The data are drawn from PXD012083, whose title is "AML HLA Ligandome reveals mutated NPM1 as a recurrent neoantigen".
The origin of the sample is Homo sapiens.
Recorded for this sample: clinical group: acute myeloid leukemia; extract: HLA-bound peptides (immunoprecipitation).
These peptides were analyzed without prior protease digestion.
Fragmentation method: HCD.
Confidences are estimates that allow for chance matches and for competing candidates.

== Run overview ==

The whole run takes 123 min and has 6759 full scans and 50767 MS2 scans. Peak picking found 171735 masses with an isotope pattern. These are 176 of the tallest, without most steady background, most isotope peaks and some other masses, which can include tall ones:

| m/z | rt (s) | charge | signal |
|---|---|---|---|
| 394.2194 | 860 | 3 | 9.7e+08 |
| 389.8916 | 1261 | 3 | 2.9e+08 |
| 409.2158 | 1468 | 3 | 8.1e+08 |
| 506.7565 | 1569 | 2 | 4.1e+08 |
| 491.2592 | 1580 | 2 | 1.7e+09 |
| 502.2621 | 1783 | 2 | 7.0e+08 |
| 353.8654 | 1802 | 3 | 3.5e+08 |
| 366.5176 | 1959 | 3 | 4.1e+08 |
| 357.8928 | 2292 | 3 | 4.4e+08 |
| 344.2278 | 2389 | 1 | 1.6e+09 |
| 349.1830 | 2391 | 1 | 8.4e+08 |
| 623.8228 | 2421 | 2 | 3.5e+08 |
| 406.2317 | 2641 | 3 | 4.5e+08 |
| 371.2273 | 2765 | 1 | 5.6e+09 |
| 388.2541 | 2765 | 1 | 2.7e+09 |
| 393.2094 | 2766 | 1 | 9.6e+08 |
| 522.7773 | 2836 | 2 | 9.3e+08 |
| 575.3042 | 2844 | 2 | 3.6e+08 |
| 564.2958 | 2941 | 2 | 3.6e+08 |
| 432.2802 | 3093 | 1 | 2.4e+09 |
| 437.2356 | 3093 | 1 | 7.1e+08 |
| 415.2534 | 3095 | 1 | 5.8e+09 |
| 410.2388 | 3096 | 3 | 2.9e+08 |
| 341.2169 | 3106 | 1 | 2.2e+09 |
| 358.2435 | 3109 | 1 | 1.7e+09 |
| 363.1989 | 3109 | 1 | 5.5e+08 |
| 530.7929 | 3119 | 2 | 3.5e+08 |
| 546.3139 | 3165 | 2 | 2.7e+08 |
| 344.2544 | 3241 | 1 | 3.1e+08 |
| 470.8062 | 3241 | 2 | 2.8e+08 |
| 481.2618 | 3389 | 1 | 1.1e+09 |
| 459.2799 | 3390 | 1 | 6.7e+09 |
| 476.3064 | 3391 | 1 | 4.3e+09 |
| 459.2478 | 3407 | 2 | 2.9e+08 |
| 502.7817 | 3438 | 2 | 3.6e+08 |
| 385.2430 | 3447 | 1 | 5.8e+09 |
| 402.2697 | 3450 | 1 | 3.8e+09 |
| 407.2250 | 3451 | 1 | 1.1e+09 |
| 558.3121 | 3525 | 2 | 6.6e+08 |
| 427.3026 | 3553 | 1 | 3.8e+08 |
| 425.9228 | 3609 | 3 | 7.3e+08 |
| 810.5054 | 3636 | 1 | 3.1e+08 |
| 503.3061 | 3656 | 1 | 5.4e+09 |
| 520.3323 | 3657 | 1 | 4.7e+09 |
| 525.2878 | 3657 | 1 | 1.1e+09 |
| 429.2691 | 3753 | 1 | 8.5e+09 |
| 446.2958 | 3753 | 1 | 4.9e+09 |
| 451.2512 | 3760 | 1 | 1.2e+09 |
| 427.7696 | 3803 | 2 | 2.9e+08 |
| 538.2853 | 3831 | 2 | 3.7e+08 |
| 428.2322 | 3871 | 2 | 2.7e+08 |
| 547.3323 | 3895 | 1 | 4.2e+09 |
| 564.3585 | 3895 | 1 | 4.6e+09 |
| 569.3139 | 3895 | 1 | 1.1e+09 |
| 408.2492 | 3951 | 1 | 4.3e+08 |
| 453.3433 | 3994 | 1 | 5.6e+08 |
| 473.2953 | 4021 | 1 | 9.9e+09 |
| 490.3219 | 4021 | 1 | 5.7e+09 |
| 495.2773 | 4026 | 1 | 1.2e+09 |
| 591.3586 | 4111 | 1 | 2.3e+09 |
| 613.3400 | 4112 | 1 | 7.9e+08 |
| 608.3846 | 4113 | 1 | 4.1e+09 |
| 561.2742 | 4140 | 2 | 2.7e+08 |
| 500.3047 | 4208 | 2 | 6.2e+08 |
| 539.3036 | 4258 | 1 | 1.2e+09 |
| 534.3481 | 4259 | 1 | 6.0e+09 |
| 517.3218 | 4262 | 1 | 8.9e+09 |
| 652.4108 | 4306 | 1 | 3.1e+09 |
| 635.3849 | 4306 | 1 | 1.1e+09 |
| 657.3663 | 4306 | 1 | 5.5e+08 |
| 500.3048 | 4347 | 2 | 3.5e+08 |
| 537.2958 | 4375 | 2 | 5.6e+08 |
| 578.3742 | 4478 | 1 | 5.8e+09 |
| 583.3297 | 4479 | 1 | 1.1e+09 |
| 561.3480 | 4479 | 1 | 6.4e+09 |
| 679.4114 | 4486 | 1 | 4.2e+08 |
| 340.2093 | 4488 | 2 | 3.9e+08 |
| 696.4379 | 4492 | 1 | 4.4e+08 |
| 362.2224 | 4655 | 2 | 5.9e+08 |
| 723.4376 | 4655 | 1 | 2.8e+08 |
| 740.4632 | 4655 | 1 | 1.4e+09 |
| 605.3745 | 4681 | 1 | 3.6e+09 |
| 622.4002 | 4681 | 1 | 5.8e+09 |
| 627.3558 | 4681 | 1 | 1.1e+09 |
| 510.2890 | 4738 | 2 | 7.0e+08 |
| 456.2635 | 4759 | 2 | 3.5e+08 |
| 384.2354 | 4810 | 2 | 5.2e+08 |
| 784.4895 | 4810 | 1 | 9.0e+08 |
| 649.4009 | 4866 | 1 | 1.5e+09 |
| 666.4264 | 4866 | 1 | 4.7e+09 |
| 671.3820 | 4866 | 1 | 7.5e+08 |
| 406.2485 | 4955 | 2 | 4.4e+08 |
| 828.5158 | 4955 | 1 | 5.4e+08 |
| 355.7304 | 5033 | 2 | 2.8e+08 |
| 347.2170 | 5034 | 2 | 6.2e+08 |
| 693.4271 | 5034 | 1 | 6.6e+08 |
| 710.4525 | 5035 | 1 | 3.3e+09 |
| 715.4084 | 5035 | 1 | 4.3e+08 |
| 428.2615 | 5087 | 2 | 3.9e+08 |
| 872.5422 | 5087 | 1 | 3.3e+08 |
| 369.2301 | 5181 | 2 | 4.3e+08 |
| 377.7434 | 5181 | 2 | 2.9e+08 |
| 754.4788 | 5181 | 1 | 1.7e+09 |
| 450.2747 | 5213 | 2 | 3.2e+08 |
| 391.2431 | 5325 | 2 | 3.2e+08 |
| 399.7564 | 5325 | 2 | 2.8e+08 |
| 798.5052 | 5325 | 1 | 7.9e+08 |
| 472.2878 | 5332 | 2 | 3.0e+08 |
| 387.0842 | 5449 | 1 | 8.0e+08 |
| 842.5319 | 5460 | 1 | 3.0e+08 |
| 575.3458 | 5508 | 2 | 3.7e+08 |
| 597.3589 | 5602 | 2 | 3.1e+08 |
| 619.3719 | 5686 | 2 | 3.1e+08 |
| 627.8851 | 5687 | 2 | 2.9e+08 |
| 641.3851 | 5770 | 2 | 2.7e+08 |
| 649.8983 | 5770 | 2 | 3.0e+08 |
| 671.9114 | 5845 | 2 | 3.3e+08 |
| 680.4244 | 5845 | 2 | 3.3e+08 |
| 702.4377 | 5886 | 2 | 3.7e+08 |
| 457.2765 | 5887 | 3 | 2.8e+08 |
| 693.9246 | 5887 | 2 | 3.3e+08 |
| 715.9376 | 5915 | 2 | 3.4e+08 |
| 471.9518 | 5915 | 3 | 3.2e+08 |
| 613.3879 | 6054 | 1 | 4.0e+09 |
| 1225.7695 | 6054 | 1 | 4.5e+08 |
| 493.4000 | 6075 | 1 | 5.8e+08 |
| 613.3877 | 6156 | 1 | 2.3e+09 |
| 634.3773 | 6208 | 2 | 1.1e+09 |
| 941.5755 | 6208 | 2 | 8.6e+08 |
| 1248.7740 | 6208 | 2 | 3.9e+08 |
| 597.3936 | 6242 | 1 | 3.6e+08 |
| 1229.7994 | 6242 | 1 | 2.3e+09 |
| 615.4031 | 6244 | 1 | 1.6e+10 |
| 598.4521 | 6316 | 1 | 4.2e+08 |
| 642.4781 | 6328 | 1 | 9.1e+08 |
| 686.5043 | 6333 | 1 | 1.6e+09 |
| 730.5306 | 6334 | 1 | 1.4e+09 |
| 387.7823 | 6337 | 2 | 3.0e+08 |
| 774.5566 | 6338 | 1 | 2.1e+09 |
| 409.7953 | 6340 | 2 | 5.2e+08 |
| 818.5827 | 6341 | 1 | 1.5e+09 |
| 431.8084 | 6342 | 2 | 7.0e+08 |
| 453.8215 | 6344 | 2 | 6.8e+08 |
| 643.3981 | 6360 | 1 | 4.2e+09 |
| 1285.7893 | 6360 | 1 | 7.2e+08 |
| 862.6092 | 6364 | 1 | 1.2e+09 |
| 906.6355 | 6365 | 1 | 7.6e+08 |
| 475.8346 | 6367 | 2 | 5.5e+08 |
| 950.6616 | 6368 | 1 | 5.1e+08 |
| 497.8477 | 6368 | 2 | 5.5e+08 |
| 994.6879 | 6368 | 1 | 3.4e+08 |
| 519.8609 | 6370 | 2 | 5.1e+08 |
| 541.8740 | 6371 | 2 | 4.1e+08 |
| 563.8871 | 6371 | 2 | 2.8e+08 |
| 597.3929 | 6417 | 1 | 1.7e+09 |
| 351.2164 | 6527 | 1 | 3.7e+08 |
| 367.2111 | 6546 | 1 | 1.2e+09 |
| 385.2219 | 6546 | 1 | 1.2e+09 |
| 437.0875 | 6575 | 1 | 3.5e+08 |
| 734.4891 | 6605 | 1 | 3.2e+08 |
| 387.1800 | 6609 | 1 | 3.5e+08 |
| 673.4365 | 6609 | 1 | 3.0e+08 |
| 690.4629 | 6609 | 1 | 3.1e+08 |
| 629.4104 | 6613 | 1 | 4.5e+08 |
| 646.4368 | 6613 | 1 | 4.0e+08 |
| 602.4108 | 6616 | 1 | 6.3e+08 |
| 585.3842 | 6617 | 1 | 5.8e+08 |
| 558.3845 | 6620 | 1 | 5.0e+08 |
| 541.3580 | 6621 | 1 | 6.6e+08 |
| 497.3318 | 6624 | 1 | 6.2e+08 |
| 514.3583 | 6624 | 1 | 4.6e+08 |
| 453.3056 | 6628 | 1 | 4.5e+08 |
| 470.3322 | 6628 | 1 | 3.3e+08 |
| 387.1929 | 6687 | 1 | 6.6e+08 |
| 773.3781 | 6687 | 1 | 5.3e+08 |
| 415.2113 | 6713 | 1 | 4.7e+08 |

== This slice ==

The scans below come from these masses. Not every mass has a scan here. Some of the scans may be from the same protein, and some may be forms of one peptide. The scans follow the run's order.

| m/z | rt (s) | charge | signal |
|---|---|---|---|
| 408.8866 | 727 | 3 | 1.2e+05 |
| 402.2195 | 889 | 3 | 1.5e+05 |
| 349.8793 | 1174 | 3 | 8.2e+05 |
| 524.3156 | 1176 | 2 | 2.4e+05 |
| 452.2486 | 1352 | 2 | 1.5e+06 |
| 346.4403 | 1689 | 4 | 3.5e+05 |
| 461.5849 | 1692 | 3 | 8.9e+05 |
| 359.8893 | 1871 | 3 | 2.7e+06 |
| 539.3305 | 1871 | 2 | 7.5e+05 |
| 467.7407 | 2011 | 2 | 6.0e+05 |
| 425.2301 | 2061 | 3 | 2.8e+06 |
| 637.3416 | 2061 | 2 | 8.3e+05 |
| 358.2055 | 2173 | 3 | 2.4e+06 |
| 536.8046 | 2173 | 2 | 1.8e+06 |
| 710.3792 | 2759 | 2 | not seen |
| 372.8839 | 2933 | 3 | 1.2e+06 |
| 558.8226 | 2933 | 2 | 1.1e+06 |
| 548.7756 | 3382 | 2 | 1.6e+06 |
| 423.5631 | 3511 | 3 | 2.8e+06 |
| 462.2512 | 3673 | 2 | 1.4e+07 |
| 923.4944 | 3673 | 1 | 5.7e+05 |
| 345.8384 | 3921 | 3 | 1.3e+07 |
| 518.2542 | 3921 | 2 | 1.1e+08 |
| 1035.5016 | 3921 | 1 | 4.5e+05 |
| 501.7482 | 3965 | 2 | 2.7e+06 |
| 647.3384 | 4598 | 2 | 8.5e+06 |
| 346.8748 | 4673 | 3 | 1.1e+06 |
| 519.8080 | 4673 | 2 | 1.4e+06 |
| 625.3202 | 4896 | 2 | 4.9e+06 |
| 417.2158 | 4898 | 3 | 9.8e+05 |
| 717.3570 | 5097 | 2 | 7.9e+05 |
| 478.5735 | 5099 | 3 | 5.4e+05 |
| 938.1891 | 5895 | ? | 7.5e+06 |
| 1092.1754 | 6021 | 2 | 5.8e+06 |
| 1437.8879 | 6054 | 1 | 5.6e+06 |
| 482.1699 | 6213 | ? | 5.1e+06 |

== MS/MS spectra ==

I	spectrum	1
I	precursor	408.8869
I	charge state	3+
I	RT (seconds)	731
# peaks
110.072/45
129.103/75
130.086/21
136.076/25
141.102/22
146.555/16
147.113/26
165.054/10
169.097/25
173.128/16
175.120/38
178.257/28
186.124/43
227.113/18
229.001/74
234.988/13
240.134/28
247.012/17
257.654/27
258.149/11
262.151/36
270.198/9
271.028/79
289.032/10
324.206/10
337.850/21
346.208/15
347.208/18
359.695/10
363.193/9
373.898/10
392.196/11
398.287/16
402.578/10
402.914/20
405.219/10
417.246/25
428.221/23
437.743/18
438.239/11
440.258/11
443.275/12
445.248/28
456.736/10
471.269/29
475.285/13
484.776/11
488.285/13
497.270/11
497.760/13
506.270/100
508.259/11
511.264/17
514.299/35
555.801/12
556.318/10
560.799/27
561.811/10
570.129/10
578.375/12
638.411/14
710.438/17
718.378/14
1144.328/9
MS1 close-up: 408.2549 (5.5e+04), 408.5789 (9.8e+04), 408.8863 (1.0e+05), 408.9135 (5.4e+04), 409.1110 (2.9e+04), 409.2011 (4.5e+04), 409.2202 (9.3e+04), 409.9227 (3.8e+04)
Top hit: NVHRTEAIER
Posterior probability: 99%
Close rivals: n/a
From: Mothers against decapentaplegic homolog 4 (SMAD4, Q13485)
Annotation: 110.07: imm H, 175.12: y1, 186.12: a2, 337.85: y8 3+, 359.70: y6 2+, 417.25: y3, 437.74: y7 2+, 488.29: y4, 497.27: y8-H2O 2+, 497.76: y8-NH3 2+, 506.27: y8 2+, 555.80: y9 2+, 718.38: y6
Probable co-eluting peptide: RLKPTNPAAQK, 3+, precursor 408.58. Ions: 147.11: y1, 346.21: y3, 398.29: b3, 514.30: y5, 710.44: b6

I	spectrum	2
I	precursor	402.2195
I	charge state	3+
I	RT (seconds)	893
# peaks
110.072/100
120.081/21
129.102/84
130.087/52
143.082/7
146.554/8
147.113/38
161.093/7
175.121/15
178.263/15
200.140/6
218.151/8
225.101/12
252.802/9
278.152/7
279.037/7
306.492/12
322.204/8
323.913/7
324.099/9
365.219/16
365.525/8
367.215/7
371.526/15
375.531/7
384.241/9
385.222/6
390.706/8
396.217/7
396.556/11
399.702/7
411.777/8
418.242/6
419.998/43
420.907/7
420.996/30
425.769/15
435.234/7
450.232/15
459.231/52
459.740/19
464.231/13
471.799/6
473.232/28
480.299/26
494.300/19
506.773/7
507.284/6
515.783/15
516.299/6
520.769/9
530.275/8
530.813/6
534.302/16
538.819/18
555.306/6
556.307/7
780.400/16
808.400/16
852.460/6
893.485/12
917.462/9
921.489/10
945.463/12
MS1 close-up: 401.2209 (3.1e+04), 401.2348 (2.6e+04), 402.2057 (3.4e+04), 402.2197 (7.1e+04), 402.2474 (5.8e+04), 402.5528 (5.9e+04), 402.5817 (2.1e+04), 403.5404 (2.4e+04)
Top hit: HSKSRDSFLK
Posterior probability: 99%
Close rivals: n/a
From: Large ribosomal subunit protein eL21 (RPL21, P46778)
Annotation: 110.07: imm H, 120.08: imm F, 129.10: y1-H2O, 130.09: y1-NH3, 147.11: y1, 225.10: b2, 396.22: precursor-H2O 3+, 399.70: b7 2+, 464.23: b8-H2O 2+, 473.23: b8 2+, 494.30: y4, 520.77: b9-H2O 2+, 534.30: y9 2+, 852.46: y7, 917.46: a8, 945.46: b8

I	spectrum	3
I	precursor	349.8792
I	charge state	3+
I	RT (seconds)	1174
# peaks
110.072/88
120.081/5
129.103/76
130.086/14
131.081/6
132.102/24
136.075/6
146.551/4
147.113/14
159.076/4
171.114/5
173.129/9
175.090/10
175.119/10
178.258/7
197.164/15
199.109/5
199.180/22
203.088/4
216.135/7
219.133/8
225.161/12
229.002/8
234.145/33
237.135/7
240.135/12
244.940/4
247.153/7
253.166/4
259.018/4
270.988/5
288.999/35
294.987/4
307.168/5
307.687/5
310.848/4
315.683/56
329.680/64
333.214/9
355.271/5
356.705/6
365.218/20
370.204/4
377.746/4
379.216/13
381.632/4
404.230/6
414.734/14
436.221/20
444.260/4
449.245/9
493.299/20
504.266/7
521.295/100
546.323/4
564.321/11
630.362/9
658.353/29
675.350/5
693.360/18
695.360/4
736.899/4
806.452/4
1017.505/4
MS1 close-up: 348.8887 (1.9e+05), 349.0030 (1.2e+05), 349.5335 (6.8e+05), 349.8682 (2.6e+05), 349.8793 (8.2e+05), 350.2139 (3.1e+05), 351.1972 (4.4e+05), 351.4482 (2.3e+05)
Top hit: KLIEKCVSK
Posterior probability: 99%
Close rivals: n/a
From: Dolichol-phosphate mannosyltransferase subunit 1 (DPM1, O60762)
Annotation: 129.10: y1-H2O, 130.09: y1-NH3, 147.11: y1, 216.14: y2-H2O, 225.16: b2-NH3, 234.15: y2, 333.21: y3, 355.27: b3, 436.22: y4, 564.32: y5, 675.35: y6-H2O, 693.36: y6, 806.45: y7

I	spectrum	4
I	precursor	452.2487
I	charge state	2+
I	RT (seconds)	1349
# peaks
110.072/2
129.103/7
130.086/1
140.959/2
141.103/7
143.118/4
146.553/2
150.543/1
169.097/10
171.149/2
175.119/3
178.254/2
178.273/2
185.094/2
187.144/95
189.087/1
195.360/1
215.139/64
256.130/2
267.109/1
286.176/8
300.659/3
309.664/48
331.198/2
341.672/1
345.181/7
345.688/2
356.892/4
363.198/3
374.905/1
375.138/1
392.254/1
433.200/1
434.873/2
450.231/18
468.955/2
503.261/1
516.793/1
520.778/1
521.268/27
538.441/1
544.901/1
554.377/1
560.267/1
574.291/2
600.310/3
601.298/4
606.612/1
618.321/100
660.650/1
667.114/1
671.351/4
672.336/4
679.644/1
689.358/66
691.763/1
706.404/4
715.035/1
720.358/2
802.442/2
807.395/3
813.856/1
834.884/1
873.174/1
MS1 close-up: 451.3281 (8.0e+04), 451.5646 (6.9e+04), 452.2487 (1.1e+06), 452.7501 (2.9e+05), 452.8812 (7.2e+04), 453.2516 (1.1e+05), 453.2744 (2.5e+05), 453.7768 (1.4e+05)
Top hit: TLAPASTSR
Posterior probability: 99%
Close rivals: n/a
From: Lysine-specific demethylase 6B (KDM6B, O15054)
Annotation: 141.10: int(AP-CO), 169.10: int(AP), 175.12: y1, 187.14: a2, 189.09: int(ST), 215.14: b2, 256.13: int(PAS), 286.18: b3, 300.66: y6-H2O 2+, 309.66: y6 2+, 345.18: y7 2+, 363.20: y3, 433.20: y4-NH3, 450.23: y4, 503.26: y5-H2O, 521.27: y5, 600.31: y6-H2O, 601.30: y6-NH3, 618.32: y6, 671.35: y7-H2O, 672.34: y7-NH3, 689.36: y7, 802.44: y8

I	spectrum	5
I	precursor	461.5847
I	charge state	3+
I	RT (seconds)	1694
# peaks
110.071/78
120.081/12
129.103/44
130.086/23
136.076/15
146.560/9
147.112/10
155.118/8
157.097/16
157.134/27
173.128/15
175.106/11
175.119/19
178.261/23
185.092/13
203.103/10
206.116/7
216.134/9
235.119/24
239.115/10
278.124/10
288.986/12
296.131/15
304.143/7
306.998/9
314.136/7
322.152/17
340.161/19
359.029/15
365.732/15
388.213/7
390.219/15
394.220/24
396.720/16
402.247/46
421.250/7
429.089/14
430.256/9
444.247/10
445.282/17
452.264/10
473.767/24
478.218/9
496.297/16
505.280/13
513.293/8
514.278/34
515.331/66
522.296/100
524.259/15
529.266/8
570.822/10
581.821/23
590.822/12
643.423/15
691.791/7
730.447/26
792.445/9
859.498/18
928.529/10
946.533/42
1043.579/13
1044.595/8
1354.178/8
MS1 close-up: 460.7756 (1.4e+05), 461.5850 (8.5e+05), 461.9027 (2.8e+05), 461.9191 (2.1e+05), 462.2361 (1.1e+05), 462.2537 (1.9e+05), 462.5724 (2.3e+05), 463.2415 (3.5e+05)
Top hit: TTHPSESKINLR
Posterior probability: 99%
Close rivals: n/a
From: DNA-directed RNA polymerases I and III subunit RPAC2 (POLR1D, P0DPB6)
Annotation: 110.07: imm H, 175.11: a2, 175.12: y1, 185.09: b2-H2O, 203.10: b2, 216.13: int(SK), 235.12: int(HP), 239.12: int(TH), 314.14: int(PSE), 322.15: b3-H2O, 340.16: b3, 365.73: y6 2+, 394.22: y10 3+, 402.25: y3, 421.25: y7-H2O 2+, 430.26: y7 2+, 473.77: y8 2+, 513.29: y9-H2O 2+, 515.33: y4, 522.30: y9 2+, 581.82: y10-H2O 2+, 590.82: y10 2+, 643.42: y5, 730.45: y6, 859.50: y7, 928.53: y8-H2O, 946.53: y8, 1043.58: y9

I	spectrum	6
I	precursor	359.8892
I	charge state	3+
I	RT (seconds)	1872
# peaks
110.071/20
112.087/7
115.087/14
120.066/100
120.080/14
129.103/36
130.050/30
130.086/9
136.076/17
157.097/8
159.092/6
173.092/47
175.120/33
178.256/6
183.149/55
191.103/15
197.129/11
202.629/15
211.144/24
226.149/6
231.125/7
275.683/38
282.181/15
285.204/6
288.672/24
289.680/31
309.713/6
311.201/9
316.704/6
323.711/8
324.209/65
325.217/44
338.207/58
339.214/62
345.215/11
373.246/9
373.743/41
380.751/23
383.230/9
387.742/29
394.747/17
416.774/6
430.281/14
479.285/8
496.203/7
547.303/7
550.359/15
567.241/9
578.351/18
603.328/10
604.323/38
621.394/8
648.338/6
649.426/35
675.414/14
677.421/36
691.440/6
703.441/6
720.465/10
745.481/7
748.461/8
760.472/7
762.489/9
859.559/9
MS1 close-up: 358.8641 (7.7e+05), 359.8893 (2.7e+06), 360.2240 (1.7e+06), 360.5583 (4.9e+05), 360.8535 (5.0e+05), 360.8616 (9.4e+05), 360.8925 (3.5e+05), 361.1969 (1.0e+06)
Top hit: RKHGVVPLAT
Posterior probability: 99%
Close rivals: n/a
From: Large ribosomal subunit protein eL21 (RPL21, P46778)
Annotation: 110.07: imm H, 112.09: imm R-NH3, 120.07: y1, 173.09: y2-H2O, 191.10: y2, 202.63: b3-H2O 2+, 282.18: int(PLA), 285.20: b2, 289.68: b5 2+, 339.21: b6 2+, 383.23: y4-H2O, 387.74: b7 2+, 479.29: b4, 550.36: a5, 578.35: b5, 649.43: a6, 677.42: b6

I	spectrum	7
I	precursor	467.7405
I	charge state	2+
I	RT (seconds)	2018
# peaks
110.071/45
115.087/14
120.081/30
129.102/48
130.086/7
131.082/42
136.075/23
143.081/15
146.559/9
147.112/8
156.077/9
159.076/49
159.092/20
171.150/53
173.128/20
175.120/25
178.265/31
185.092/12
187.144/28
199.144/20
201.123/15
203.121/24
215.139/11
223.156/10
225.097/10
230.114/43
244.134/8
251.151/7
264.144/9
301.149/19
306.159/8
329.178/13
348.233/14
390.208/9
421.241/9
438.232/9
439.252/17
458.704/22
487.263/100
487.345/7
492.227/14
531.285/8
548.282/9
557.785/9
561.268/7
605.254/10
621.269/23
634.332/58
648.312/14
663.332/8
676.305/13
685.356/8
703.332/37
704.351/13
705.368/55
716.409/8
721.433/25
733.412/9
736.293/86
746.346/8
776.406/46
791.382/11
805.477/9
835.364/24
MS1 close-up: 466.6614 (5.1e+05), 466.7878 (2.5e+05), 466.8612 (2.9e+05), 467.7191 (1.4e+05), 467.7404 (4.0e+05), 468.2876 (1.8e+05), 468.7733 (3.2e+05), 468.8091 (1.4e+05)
Top hit: SAAAFPSQR
Posterior probability: 99%
Close rivals: n/a
From: Zinc finger protein 281 (ZNF281, Q9Y2X9)
Annotation: 120.08: imm F, 131.08: a2, 159.08: b2, 175.12: y1, 230.11: b3, 244.13: y4 2+, 301.15: b4, 390.21: y3, 487.26: y4, 634.33: y5, 705.37: y6, 776.41: y7

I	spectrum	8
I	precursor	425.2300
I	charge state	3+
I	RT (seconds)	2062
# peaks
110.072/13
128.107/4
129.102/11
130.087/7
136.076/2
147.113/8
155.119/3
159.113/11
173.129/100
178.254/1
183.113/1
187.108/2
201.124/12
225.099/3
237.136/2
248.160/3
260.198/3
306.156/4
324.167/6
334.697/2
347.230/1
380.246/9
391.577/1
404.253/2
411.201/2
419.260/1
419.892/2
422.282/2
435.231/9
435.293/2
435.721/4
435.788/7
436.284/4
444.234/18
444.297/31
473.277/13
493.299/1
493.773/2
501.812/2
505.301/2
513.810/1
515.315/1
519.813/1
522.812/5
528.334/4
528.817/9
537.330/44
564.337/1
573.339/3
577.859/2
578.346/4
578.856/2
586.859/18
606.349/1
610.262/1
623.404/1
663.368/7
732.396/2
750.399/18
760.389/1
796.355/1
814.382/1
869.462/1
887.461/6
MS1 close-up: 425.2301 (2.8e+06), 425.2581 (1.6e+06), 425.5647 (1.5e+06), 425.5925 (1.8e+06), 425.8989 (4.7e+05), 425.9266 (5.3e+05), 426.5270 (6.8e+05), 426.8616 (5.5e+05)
Top hit: SLSVHSGTTGSLK
Posterior probability: 99%
Close rivals: n/a
From: Serine/threonine/tyrosine-interacting protein (STYX, Q8WUJ0)
Annotation: 110.07: imm H, 129.10: y1-H2O, 130.09: y1-NH3, 147.11: y1, 159.11: int(SV-CO), 173.13: a2, 183.11: b2-H2O, 187.11: int(SV), 201.12: b2, 225.10: int(HS), 237.14: int(VH), 260.20: y2, 306.16: int(SVH-H2O), 324.17: int(SVH), 347.23: y3, 404.25: y4, 411.20: int(SVHS), 435.23: y9-H2O 2+, 435.72: b9 2+, 444.23: y9 2+, 493.77: y10 2+, 505.30: y5, 606.35: y6, 663.37: y7, 732.40: y8-H2O, 750.40: y8, 887.46: y9

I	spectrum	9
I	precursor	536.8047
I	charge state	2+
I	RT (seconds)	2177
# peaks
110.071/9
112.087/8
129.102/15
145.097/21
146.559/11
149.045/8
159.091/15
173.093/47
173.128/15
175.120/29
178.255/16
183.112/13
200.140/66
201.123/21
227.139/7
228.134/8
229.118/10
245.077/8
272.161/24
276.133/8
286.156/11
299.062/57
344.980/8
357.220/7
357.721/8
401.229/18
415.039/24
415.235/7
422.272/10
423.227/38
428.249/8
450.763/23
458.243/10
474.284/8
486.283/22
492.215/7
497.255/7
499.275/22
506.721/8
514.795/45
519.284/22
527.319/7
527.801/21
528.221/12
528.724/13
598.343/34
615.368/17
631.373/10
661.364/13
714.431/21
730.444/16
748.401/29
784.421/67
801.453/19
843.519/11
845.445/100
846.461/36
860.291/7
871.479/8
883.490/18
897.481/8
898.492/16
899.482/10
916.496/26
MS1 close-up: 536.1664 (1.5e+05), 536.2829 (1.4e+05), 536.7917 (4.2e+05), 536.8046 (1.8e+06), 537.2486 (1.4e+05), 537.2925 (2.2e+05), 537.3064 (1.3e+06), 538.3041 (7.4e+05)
Top hit: TAVWVARNR
Posterior probability: 99%
Close rivals: n/a
From: Coatomer subunit alpha (COPA, P53621)
Annotation: 112.09: imm R-NH3, 145.10: a2, 159.09: imm W, 173.09: b2, 175.12: y1, 272.16: b3, 401.23: y6 2+, 450.76: y7 2+, 458.24: b4, 486.28: y8 2+, 499.28: y4-NH3, 527.80: precursor-H2O 2+, 598.34: y5-NH3, 615.37: y5, 784.42: y6-NH3, 801.45: y6, 883.49: y7-NH3, 898.49: b8

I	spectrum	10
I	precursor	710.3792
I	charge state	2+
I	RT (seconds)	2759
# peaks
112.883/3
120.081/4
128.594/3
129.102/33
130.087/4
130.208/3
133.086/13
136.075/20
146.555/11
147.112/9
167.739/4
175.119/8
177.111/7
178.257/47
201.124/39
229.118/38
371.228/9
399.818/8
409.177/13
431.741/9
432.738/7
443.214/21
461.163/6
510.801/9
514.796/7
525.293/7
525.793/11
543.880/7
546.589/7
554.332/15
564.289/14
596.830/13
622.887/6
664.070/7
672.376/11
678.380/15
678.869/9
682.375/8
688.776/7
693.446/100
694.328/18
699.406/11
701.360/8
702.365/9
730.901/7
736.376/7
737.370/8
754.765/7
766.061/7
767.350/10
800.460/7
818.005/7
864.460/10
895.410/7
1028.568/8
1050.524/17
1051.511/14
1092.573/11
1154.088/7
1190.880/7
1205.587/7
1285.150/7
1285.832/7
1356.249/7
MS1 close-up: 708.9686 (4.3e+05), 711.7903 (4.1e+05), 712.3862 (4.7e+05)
Top hit: DIVDIKGM[Oxidation]GTVQK
Posterior probability: 99%
Close rivals: n/a
From: Large ribosomal subunit protein eL21 (RPL21, P46778)
Annotation: 129.10: y1-H2O, 130.09: y1-NH3, 147.11: y1, 201.12: a2, 229.12: b2, 432.74: y8 2+, 443.21: b4, 564.29: b11-H2O 2+, 678.38: precursor-CH4SO 2+, 800.46: y8-CH4SO, 864.46: y8, 1028.57: y10-CH4SO, 1092.57: y10

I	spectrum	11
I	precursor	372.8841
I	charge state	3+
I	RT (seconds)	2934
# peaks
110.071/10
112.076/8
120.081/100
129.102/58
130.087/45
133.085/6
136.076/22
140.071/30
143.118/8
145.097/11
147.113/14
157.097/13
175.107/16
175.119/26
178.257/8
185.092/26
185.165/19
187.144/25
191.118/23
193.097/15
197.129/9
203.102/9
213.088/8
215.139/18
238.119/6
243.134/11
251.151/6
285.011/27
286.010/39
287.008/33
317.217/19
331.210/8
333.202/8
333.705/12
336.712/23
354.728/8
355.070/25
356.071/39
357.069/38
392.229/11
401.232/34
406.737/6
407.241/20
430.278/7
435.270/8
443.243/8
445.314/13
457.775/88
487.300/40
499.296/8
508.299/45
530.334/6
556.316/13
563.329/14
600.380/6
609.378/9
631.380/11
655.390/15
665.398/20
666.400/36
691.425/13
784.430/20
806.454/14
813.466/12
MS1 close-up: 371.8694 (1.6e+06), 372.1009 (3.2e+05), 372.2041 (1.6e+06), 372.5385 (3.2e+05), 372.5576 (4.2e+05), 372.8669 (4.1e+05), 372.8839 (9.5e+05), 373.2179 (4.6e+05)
Top hit: TTLEVLRER
Posterior probability: 99%
Close rivals: n/a
From: Sperm-associated antigen 5 (SPAG5, Q96R06)
Annotation: 175.11: a2, 175.12: y1, 185.09: b2-H2O, 203.10: b2, 336.71: y5 2+, 392.23: y6-H2O 2+, 401.23: y6 2+, 407.24: b7 2+, 457.78: y7 2+, 499.30: y8-H2O 2+, 508.30: y8 2+, 556.32: y4-NH3, 655.39: y5-NH3, 784.43: y6-NH3

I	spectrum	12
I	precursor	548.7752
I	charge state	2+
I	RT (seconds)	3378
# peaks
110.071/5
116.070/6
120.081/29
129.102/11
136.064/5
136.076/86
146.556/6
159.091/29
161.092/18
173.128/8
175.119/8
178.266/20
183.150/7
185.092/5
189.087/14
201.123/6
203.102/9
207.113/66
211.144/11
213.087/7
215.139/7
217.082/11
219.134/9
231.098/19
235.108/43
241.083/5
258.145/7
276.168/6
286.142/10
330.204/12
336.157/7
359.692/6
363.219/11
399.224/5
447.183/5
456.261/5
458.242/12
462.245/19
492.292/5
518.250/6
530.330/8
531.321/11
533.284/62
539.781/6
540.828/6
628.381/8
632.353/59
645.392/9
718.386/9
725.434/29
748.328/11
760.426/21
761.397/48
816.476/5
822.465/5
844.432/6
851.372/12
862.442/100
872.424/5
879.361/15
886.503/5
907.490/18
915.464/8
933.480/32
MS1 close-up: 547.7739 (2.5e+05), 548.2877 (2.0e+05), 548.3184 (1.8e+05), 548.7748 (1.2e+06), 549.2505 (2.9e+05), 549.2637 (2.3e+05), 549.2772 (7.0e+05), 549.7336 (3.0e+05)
Top hit: YATEVAWTR
Posterior probability: 99%
Close rivals: n/a
From: Myeloid-associated differentiation marker (MYADM, Q96S97)
Annotation: 136.08: imm Y, 159.09: imm W, 175.12: y1, 203.10: int(TE-CO), 207.11: a2, 213.09: int(TE-H2O), 231.10: int(TE), 235.11: b2, 276.17: y2, 336.16: b3, 447.18: b4-H2O, 458.24: y8-H2O 2+, 462.25: y3, 533.28: y4, 632.35: y5, 761.40: y6, 844.43: y7-H2O, 862.44: y7, 915.46: y8-H2O, 933.48: y8

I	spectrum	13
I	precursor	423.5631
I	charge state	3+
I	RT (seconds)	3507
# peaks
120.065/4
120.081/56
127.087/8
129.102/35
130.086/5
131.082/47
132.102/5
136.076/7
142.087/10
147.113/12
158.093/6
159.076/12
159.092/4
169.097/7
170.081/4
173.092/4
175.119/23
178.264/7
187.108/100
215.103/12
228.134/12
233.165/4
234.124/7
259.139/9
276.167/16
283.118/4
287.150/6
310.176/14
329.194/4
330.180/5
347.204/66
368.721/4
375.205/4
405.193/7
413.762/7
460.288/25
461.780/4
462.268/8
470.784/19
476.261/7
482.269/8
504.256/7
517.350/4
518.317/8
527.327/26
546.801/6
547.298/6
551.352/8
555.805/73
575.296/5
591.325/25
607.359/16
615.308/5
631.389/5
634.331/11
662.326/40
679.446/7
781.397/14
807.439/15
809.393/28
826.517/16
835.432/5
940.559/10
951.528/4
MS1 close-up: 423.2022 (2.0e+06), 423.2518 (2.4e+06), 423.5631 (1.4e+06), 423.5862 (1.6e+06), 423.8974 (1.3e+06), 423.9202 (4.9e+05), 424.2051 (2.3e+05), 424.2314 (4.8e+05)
Top hit: SAFRAEFIATR
Posterior probability: 99%
Close rivals: n/a
From: VPS35 endosomal protein-sorting factor-like (VPS35L, Q7Z3J2)
Annotation: 120.08: imm F, 131.08: a2, 158.09: y1-NH3, 159.08: b2, 173.09: int(AT), 175.12: y1, 259.14: y2-NH3, 276.17: y2, 329.19: y3-H2O, 330.18: y3-NH3, 347.20: y3, 460.29: y4, 482.27: y8 2+, 504.26: int(FRAE), 546.80: y9-H2O 2+, 547.30: y9-NH3 2+, 555.81: y9 2+, 591.33: y10 2+, 607.36: y5, 634.33: a6, 662.33: b6, 781.40: a7, 807.44: y7, 809.39: b7
Probable co-eluting peptide: DVINFKKIYK, 3+, precursor 423.25. Ions: 147.11: y1, 215.10: b2, 310.18: y2, 551.35: y4, 679.45: y5, 826.52: y6, 940.56: y7

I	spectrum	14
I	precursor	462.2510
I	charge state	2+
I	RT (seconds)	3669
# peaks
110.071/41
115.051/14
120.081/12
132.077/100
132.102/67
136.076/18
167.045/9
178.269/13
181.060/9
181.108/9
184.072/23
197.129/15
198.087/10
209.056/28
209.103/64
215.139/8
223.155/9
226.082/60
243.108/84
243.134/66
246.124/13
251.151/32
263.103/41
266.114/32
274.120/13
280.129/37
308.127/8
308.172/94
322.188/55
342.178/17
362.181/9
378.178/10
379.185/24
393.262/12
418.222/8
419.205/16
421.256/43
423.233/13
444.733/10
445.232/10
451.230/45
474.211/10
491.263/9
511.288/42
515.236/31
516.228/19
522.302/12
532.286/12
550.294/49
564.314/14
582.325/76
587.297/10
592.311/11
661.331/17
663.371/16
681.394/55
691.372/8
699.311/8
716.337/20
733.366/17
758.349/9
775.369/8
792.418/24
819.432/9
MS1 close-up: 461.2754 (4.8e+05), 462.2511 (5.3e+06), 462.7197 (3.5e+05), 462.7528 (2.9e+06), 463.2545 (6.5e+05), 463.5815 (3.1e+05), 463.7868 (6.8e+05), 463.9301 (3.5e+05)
Top hit: NQVAHLEL
Posterior probability: 99%
Close rivals: n/a
From: Sperm-associated antigen 5 (SPAG5, Q96R06)
Annotation: 110.07: imm H, 132.10: y1, 226.08: b2-NH3, 243.11: b2, 243.13: y2-H2O, 308.17: int(VAH), 322.19: int(AHL), 342.18: b3, 421.26: int(VAHL), 451.23: int(AHLE), 511.29: y4, 564.31: y5-H2O, 582.33: y5, 681.39: y6, 775.37: b7-NH3

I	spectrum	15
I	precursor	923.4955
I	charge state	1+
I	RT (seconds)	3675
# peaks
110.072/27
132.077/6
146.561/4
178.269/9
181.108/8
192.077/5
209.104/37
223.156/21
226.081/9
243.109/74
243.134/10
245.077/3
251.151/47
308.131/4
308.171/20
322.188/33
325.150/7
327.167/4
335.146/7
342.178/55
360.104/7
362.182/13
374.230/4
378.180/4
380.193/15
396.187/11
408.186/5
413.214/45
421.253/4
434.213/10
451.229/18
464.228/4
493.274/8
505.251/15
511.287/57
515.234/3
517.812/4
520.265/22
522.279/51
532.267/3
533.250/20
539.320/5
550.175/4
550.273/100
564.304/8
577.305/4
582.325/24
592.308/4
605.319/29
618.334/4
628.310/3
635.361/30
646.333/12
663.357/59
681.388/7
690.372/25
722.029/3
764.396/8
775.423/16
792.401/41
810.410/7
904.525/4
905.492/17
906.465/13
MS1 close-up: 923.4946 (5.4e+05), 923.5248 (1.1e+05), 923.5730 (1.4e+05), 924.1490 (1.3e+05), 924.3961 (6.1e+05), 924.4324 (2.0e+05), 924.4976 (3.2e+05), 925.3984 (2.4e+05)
Same neutral mass as scan 14, in a different charge state and at about the same time. Recurring here: that scan's b2, b3, y4, y5 and y6.
Top hit: NQVAHLEL
Posterior probability: 99%
Close rivals: n/a
From: Sperm-associated antigen 5 (SPAG5, Q96R06)
Annotation: 110.07: imm H, 181.11: int(AH-CO), 209.10: int(AH), 223.16: int(HL-CO), 243.11: b2, 243.13: y2-H2O, 251.15: int(HL), 308.17: int(VAH), 322.19: int(AHL), 342.18: b3, 362.18: int(HLE-H2O), 374.23: y3, 380.19: int(HLE), 396.19: b4-NH3, 413.21: b4, 421.25: int(VAHL), 451.23: int(AHLE), 493.27: y4-H2O, 511.29: y4, 522.28: a5, 532.27: b5-H2O, 533.25: b5-NH3, 550.27: b5, 582.33: y5, 635.36: a6, 646.33: b6-NH3, 663.36: b6, 681.39: y6, 792.40: b7, 905.49: precursor-H2O, 906.47: precursor-NH3

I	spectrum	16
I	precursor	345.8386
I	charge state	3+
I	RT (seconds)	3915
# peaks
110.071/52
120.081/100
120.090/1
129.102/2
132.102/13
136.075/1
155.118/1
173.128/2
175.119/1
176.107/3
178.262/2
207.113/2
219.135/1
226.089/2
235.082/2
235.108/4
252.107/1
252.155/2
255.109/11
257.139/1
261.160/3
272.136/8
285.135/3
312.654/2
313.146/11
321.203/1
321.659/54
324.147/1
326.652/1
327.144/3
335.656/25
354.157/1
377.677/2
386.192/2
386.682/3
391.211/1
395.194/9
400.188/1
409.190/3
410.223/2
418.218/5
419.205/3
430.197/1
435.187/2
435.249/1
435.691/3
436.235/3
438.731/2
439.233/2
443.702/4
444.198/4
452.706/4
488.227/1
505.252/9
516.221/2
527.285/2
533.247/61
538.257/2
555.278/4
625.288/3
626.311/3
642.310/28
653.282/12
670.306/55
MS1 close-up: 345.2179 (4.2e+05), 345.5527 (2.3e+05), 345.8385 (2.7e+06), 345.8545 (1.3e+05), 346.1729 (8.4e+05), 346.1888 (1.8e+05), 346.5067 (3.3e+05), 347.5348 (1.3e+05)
Top hit: DRFNHFSL
Posterior probability: 99%
Close rivals: n/a
From: Glucose-6-phosphate isomerase (GPI, P06744)
Annotation: 110.07: imm H, 120.08: imm F, 132.10: y1, 207.11: int(FS-CO), 219.14: y2, 235.11: int(FS), 252.11: int(NH), 255.11: b2-NH3, 257.14: int(HF-CO), 272.14: b2, 285.14: int(HF), 326.65: b5-H2O 2+, 327.14: b5-NH3 2+, 335.66: b5 2+, 391.21: a3, 400.19: b6-H2O 2+, 409.19: b6 2+, 418.22: int(RFN), 419.21: b3, 443.70: b7-H2O 2+, 444.20: b7-NH3 2+, 452.71: b7 2+, 505.25: a4, 516.22: b4-NH3, 533.25: b4, 555.28: int(RFNH), 642.31: a5, 653.28: b5-NH3, 670.31: b5

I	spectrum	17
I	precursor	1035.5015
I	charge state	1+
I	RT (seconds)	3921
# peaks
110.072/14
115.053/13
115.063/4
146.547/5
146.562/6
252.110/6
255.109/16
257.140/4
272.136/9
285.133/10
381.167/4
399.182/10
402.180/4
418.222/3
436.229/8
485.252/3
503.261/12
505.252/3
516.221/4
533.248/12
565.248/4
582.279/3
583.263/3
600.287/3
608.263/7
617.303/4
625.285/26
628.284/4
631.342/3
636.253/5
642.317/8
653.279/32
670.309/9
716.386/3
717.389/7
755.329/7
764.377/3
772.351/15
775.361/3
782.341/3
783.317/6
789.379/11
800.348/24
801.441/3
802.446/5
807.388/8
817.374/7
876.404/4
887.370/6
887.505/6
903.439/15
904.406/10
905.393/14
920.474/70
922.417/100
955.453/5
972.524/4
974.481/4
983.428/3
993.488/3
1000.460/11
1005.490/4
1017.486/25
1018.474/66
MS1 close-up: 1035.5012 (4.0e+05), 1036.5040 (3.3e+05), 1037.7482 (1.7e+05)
Same neutral mass as scan 16, in a different charge state and at about the same time. The peaks in common include scan 16's b2, b4 and b5.
Top hit: DRFNHFSL
Posterior probability: 99%
Close rivals: n/a
From: Glucose-6-phosphate isomerase (GPI, P06744)
Annotation: 110.07: imm H, 252.11: int(NH), 257.14: int(HF-CO), 272.14: b2, 285.13: int(HF), 418.22: int(RFN), 485.25: y4-H2O, 503.26: y4, 505.25: a4, 516.22: b4-NH3, 533.25: b4, 600.29: y5-NH3, 617.30: y5, 653.28: b5-NH3, 670.31: b5, 764.38: y6, 789.38: a6, 800.35: b6-NH3, 817.37: b6, 887.37: b7-NH3, 903.44: y7-NH3, 904.41: b7, 920.47: y7, 1017.49: precursor-H2O, 1018.47: precursor-NH3

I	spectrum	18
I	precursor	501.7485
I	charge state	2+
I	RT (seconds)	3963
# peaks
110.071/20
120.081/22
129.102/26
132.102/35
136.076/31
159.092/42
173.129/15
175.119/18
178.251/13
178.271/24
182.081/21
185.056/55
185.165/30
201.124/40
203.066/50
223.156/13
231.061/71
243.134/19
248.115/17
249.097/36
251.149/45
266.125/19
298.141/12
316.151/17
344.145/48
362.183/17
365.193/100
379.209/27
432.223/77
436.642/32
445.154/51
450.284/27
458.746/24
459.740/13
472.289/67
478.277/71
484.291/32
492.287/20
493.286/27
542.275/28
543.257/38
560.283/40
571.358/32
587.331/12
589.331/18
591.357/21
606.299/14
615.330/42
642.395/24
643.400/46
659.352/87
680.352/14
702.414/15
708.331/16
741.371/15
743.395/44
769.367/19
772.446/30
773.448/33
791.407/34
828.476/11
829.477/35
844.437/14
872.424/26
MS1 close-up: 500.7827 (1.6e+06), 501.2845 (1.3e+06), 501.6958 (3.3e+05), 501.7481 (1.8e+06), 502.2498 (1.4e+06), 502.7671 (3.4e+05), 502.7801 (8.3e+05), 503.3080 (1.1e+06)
Top hit: DDIVQHIY
Posterior probability: 99%
Close rivals: n/a
From: Sperm-associated antigen 5 (SPAG5, Q96R06)
Annotation: 110.07: imm H, 136.08: imm Y, 182.08: y1, 203.07: a2, 231.06: b2, 316.15: a3, 344.15: b3, 365.19: int(VQH), 379.21: int(QHI), 432.22: y3, 478.28: int(IVQH), 542.28: y4-H2O, 543.26: y4-NH3, 560.28: y4, 659.35: y5, 708.33: b6
Probable co-eluting peptide: ATWAVPTVR, 2+, precursor 500.78. Ions: 175.12: y1, 472.29: y4, 571.36: y5, 642.40: y6, 828.48: y7

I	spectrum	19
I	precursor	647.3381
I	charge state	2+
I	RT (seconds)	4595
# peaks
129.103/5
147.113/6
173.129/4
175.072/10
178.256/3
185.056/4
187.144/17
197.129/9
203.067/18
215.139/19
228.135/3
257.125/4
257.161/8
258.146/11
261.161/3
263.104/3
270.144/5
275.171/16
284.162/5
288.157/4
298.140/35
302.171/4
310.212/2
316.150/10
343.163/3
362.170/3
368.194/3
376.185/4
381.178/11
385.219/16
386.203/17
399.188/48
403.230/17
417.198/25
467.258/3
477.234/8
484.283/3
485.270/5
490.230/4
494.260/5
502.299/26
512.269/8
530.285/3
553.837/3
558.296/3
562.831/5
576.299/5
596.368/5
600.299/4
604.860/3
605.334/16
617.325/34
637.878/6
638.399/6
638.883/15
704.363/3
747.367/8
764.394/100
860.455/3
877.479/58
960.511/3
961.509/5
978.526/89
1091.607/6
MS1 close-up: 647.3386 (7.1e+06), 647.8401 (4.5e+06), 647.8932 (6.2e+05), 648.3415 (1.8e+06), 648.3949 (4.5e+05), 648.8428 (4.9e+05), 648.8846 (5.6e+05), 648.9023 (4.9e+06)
Top hit: DSITLFDVQQK
Posterior probability: 99%
Close rivals: n/a
From: Coatomer subunit alpha (COPA, P53621)
Annotation: 129.10: y1-H2O, 147.11: y1, 175.07: a2, 185.06: b2-H2O, 187.14: int(IT-CO), 197.13: int(IT-H2O), 203.07: b2, 215.14: int(IT), 228.14: int(VQ), 257.13: int(QQ), 257.16: y2-H2O, 258.15: y2-NH3, 261.16: int(LF), 263.10: int(FD), 275.17: y2, 284.16: int(SIT-H2O), 288.16: a3, 298.14: b3-H2O, 302.17: int(SIT), 316.15: b3, 343.16: int(DVQ), 362.17: int(FDV), 376.19: int(LFD), 385.22: y3-H2O, 386.20: y3-NH3, 399.19: b4-H2O, 403.23: y3, 417.20: b4, 477.23: int(TLFD), 485.27: y4-NH3, 490.23: int(FDVQ), 502.30: y4, 512.27: b5-H2O, 530.29: b5, 600.30: y5-NH3, 617.33: y5, 747.37: y6-NH3, 764.39: y6, 860.46: y7-NH3, 877.48: y7, 960.51: y8-H2O, 978.53: y8, 1091.61: y9

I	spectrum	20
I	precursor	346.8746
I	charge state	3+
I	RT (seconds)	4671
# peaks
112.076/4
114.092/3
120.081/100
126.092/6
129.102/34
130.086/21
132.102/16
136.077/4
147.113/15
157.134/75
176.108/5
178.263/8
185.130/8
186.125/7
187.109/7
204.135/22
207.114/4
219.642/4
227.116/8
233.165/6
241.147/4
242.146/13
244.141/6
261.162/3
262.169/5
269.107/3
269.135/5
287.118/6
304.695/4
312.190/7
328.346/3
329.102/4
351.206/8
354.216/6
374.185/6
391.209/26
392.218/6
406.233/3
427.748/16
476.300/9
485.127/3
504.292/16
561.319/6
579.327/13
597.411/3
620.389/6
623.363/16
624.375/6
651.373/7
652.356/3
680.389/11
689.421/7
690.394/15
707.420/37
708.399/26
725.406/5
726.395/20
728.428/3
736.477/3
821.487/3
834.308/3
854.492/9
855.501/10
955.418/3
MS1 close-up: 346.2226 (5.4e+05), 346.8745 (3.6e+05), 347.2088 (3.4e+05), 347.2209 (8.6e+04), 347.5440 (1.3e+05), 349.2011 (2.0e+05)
Top hit: ALFSRIFGK
Posterior probability: 99%
Close rivals: n/a
From: ADP-ribosylation factor 5 (ARF5, P84085)
Annotation: 120.08: imm F, 129.10: y1-H2O, 130.09: y1-NH3, 147.11: y1, 157.13: a2, 176.11: y3 2+, 185.13: b2, 186.13: y2-H2O, 187.11: y2-NH3, 204.14: y2, 233.17: int(LF-CO), 244.14: int(SR), 261.16: int(LF), 351.21: y3, 354.22: y6 2+, 391.21: int(FSR), 427.75: y7 2+, 504.29: int(LFSR), 620.39: y5, 689.42: y6-H2O, 690.39: y6-NH3, 707.42: y6, 854.49: y7, 855.50: y7 13C

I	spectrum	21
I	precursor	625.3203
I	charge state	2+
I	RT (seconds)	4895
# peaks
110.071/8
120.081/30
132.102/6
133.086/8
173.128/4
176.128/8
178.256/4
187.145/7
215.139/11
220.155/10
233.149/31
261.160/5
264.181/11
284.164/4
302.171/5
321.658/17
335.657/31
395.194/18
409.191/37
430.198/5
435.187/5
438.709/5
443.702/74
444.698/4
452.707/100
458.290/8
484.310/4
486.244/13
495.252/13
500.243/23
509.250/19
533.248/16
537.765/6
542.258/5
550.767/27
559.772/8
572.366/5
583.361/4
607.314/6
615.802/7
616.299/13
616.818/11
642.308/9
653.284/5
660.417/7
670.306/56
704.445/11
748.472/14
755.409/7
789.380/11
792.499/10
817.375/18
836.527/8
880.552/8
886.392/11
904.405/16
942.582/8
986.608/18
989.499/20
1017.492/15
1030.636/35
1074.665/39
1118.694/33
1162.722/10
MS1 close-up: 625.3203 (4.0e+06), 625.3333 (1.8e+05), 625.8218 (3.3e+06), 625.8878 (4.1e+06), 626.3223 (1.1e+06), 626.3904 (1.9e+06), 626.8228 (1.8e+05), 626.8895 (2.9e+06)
Compared with scan 17, the neutral mass is about 214.13 Da heavier. Shared peaks include that scan's b4, b5, b6 and b7.
Top hit: DRFNHFSLTL
Posterior probability: 99%
Close rivals: n/a
From: Glucose-6-phosphate isomerase (GPI, P06744)
Annotation: 110.07: imm H, 120.08: imm F, 132.10: y1, 215.14: y2-H2O, 233.15: y2, 302.17: int(SLT), 335.66: b5 2+, 409.19: b6 2+, 443.70: b7-H2O 2+, 452.71: b7 2+, 500.24: b8-H2O 2+, 509.25: b8 2+, 533.25: b4, 550.77: b9-H2O 2+, 559.77: b9 2+, 642.31: a5, 653.28: b5-NH3, 670.31: b5, 789.38: a6, 817.38: b6, 886.39: b7-H2O, 904.41: b7, 989.50: a8, 1017.49: b8

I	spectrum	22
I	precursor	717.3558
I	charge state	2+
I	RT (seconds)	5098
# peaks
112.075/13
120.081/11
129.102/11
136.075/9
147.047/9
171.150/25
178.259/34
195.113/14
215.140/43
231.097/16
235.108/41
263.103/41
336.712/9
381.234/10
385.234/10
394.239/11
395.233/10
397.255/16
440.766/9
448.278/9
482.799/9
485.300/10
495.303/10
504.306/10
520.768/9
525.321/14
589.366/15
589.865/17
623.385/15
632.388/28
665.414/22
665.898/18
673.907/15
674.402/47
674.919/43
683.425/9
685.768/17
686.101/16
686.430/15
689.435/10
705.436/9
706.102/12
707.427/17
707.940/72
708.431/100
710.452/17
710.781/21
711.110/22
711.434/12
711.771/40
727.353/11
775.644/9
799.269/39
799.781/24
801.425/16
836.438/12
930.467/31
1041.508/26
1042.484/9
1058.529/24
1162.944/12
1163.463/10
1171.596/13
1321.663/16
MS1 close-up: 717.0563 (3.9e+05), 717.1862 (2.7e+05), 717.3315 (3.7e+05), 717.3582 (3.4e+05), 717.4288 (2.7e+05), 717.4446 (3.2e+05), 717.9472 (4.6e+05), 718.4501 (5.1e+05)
Top hit: DFIQEEFQHLK
Posterior probability: 95%
Close rivals: n/a
From: Tafazzin (TAFAZZIN, Q16635)
Annotation: 120.08: imm F, 129.10: y1-H2O, 235.11: a2, 263.10: b2, 397.26: y3, 520.77: y8-H2O 2+, 525.32: y4, 801.43: y6, 930.47: y7, 1041.51: y8-NH3, 1058.53: y8, 1171.60: y9

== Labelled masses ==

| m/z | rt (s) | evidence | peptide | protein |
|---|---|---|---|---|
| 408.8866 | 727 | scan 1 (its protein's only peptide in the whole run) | NVHRTEAIER | SMAD4 (rests on one peptide) |
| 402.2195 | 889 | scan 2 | HSKSRDSFLK | RPL21 |
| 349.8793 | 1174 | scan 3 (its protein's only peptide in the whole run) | KLIEKCVSK | DPM1 (rests on one peptide) |
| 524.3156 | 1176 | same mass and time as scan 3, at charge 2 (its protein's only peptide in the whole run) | KLIEKCVSK | DPM1 (rests on one peptide) |
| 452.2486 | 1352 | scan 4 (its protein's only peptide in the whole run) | TLAPASTSR | KDM6B (rests on one peptide) |
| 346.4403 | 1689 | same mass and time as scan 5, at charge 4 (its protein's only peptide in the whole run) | TTHPSESKINLR | POLR1D (rests on one peptide) |
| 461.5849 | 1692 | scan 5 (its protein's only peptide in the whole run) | TTHPSESKINLR | POLR1D (rests on one peptide) |
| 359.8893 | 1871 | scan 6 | RKHGVVPLAT | RPL21 |
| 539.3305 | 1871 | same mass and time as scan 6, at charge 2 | RKHGVVPLAT | RPL21 |
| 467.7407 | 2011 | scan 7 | SAAAFPSQR | ZNF281 |
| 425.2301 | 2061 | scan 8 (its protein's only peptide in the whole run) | SLSVHSGTTGSLK | STYX (rests on one peptide) |
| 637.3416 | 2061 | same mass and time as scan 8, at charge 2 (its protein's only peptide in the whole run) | SLSVHSGTTGSLK | STYX (rests on one peptide) |
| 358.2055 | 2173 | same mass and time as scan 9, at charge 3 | TAVWVARNR | COPA |
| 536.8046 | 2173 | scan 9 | TAVWVARNR | COPA |
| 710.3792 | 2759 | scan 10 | DIVDIKGM[Oxidation]GTVQK | RPL21 |
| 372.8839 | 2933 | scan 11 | TTLEVLRER | SPAG5 |
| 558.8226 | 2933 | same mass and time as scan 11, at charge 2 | TTLEVLRER | SPAG5 |
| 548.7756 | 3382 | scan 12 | YATEVAWTR | MYADM |
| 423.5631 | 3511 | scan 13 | SAFRAEFIATR | VPS35L |
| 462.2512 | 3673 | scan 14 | NQVAHLEL | SPAG5 |
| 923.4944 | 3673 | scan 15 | NQVAHLEL | SPAG5 |
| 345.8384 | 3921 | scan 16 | DRFNHFSL | GPI |
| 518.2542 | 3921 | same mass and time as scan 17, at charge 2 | DRFNHFSL | GPI |
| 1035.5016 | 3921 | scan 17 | DRFNHFSL | GPI |
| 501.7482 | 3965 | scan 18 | DDIVQHIY | SPAG5 |
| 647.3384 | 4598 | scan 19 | DSITLFDVQQK | COPA |
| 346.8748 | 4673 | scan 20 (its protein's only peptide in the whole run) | ALFSRIFGK | ARF5 (rests on one peptide) |
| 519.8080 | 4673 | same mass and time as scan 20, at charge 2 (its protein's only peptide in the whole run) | ALFSRIFGK | ARF5 (rests on one peptide) |
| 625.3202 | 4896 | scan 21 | DRFNHFSLTL | GPI |
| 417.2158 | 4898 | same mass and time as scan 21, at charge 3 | DRFNHFSLTL | GPI |
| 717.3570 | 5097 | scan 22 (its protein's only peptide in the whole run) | DFIQEEFQHLK | TAFAZZIN (rests on one peptide) |
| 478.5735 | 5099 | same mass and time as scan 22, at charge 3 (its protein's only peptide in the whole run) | DFIQEEFQHLK | TAFAZZIN (rests on one peptide) |
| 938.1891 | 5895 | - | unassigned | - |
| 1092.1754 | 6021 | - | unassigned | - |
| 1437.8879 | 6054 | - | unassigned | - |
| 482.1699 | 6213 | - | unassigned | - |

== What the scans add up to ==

- Scans 2, 6 and 10: 3 peptides of Large ribosomal subunit protein eL21 (RPL21, P46778). These scans cover residues 20-29, 38-50 and 98-107 of its 160 residues.
- Scans 9 and 19: 2 peptides of Coatomer subunit alpha (COPA, P53621). These scans cover residues 417-425 and 470-480 of its 1224 residues.
- Scans 11, 14, 15 and 18: 3 peptides of Sperm-associated antigen 5 (SPAG5, Q96R06). These scans cover residues 810-817, 826-834 and 1162-1169 of its 1193 residues.
- Scans 16, 17 and 21: 2 peptides of Glucose-6-phosphate isomerase (GPI, P06744). These scans cover residues 35-44 of its 558 residues.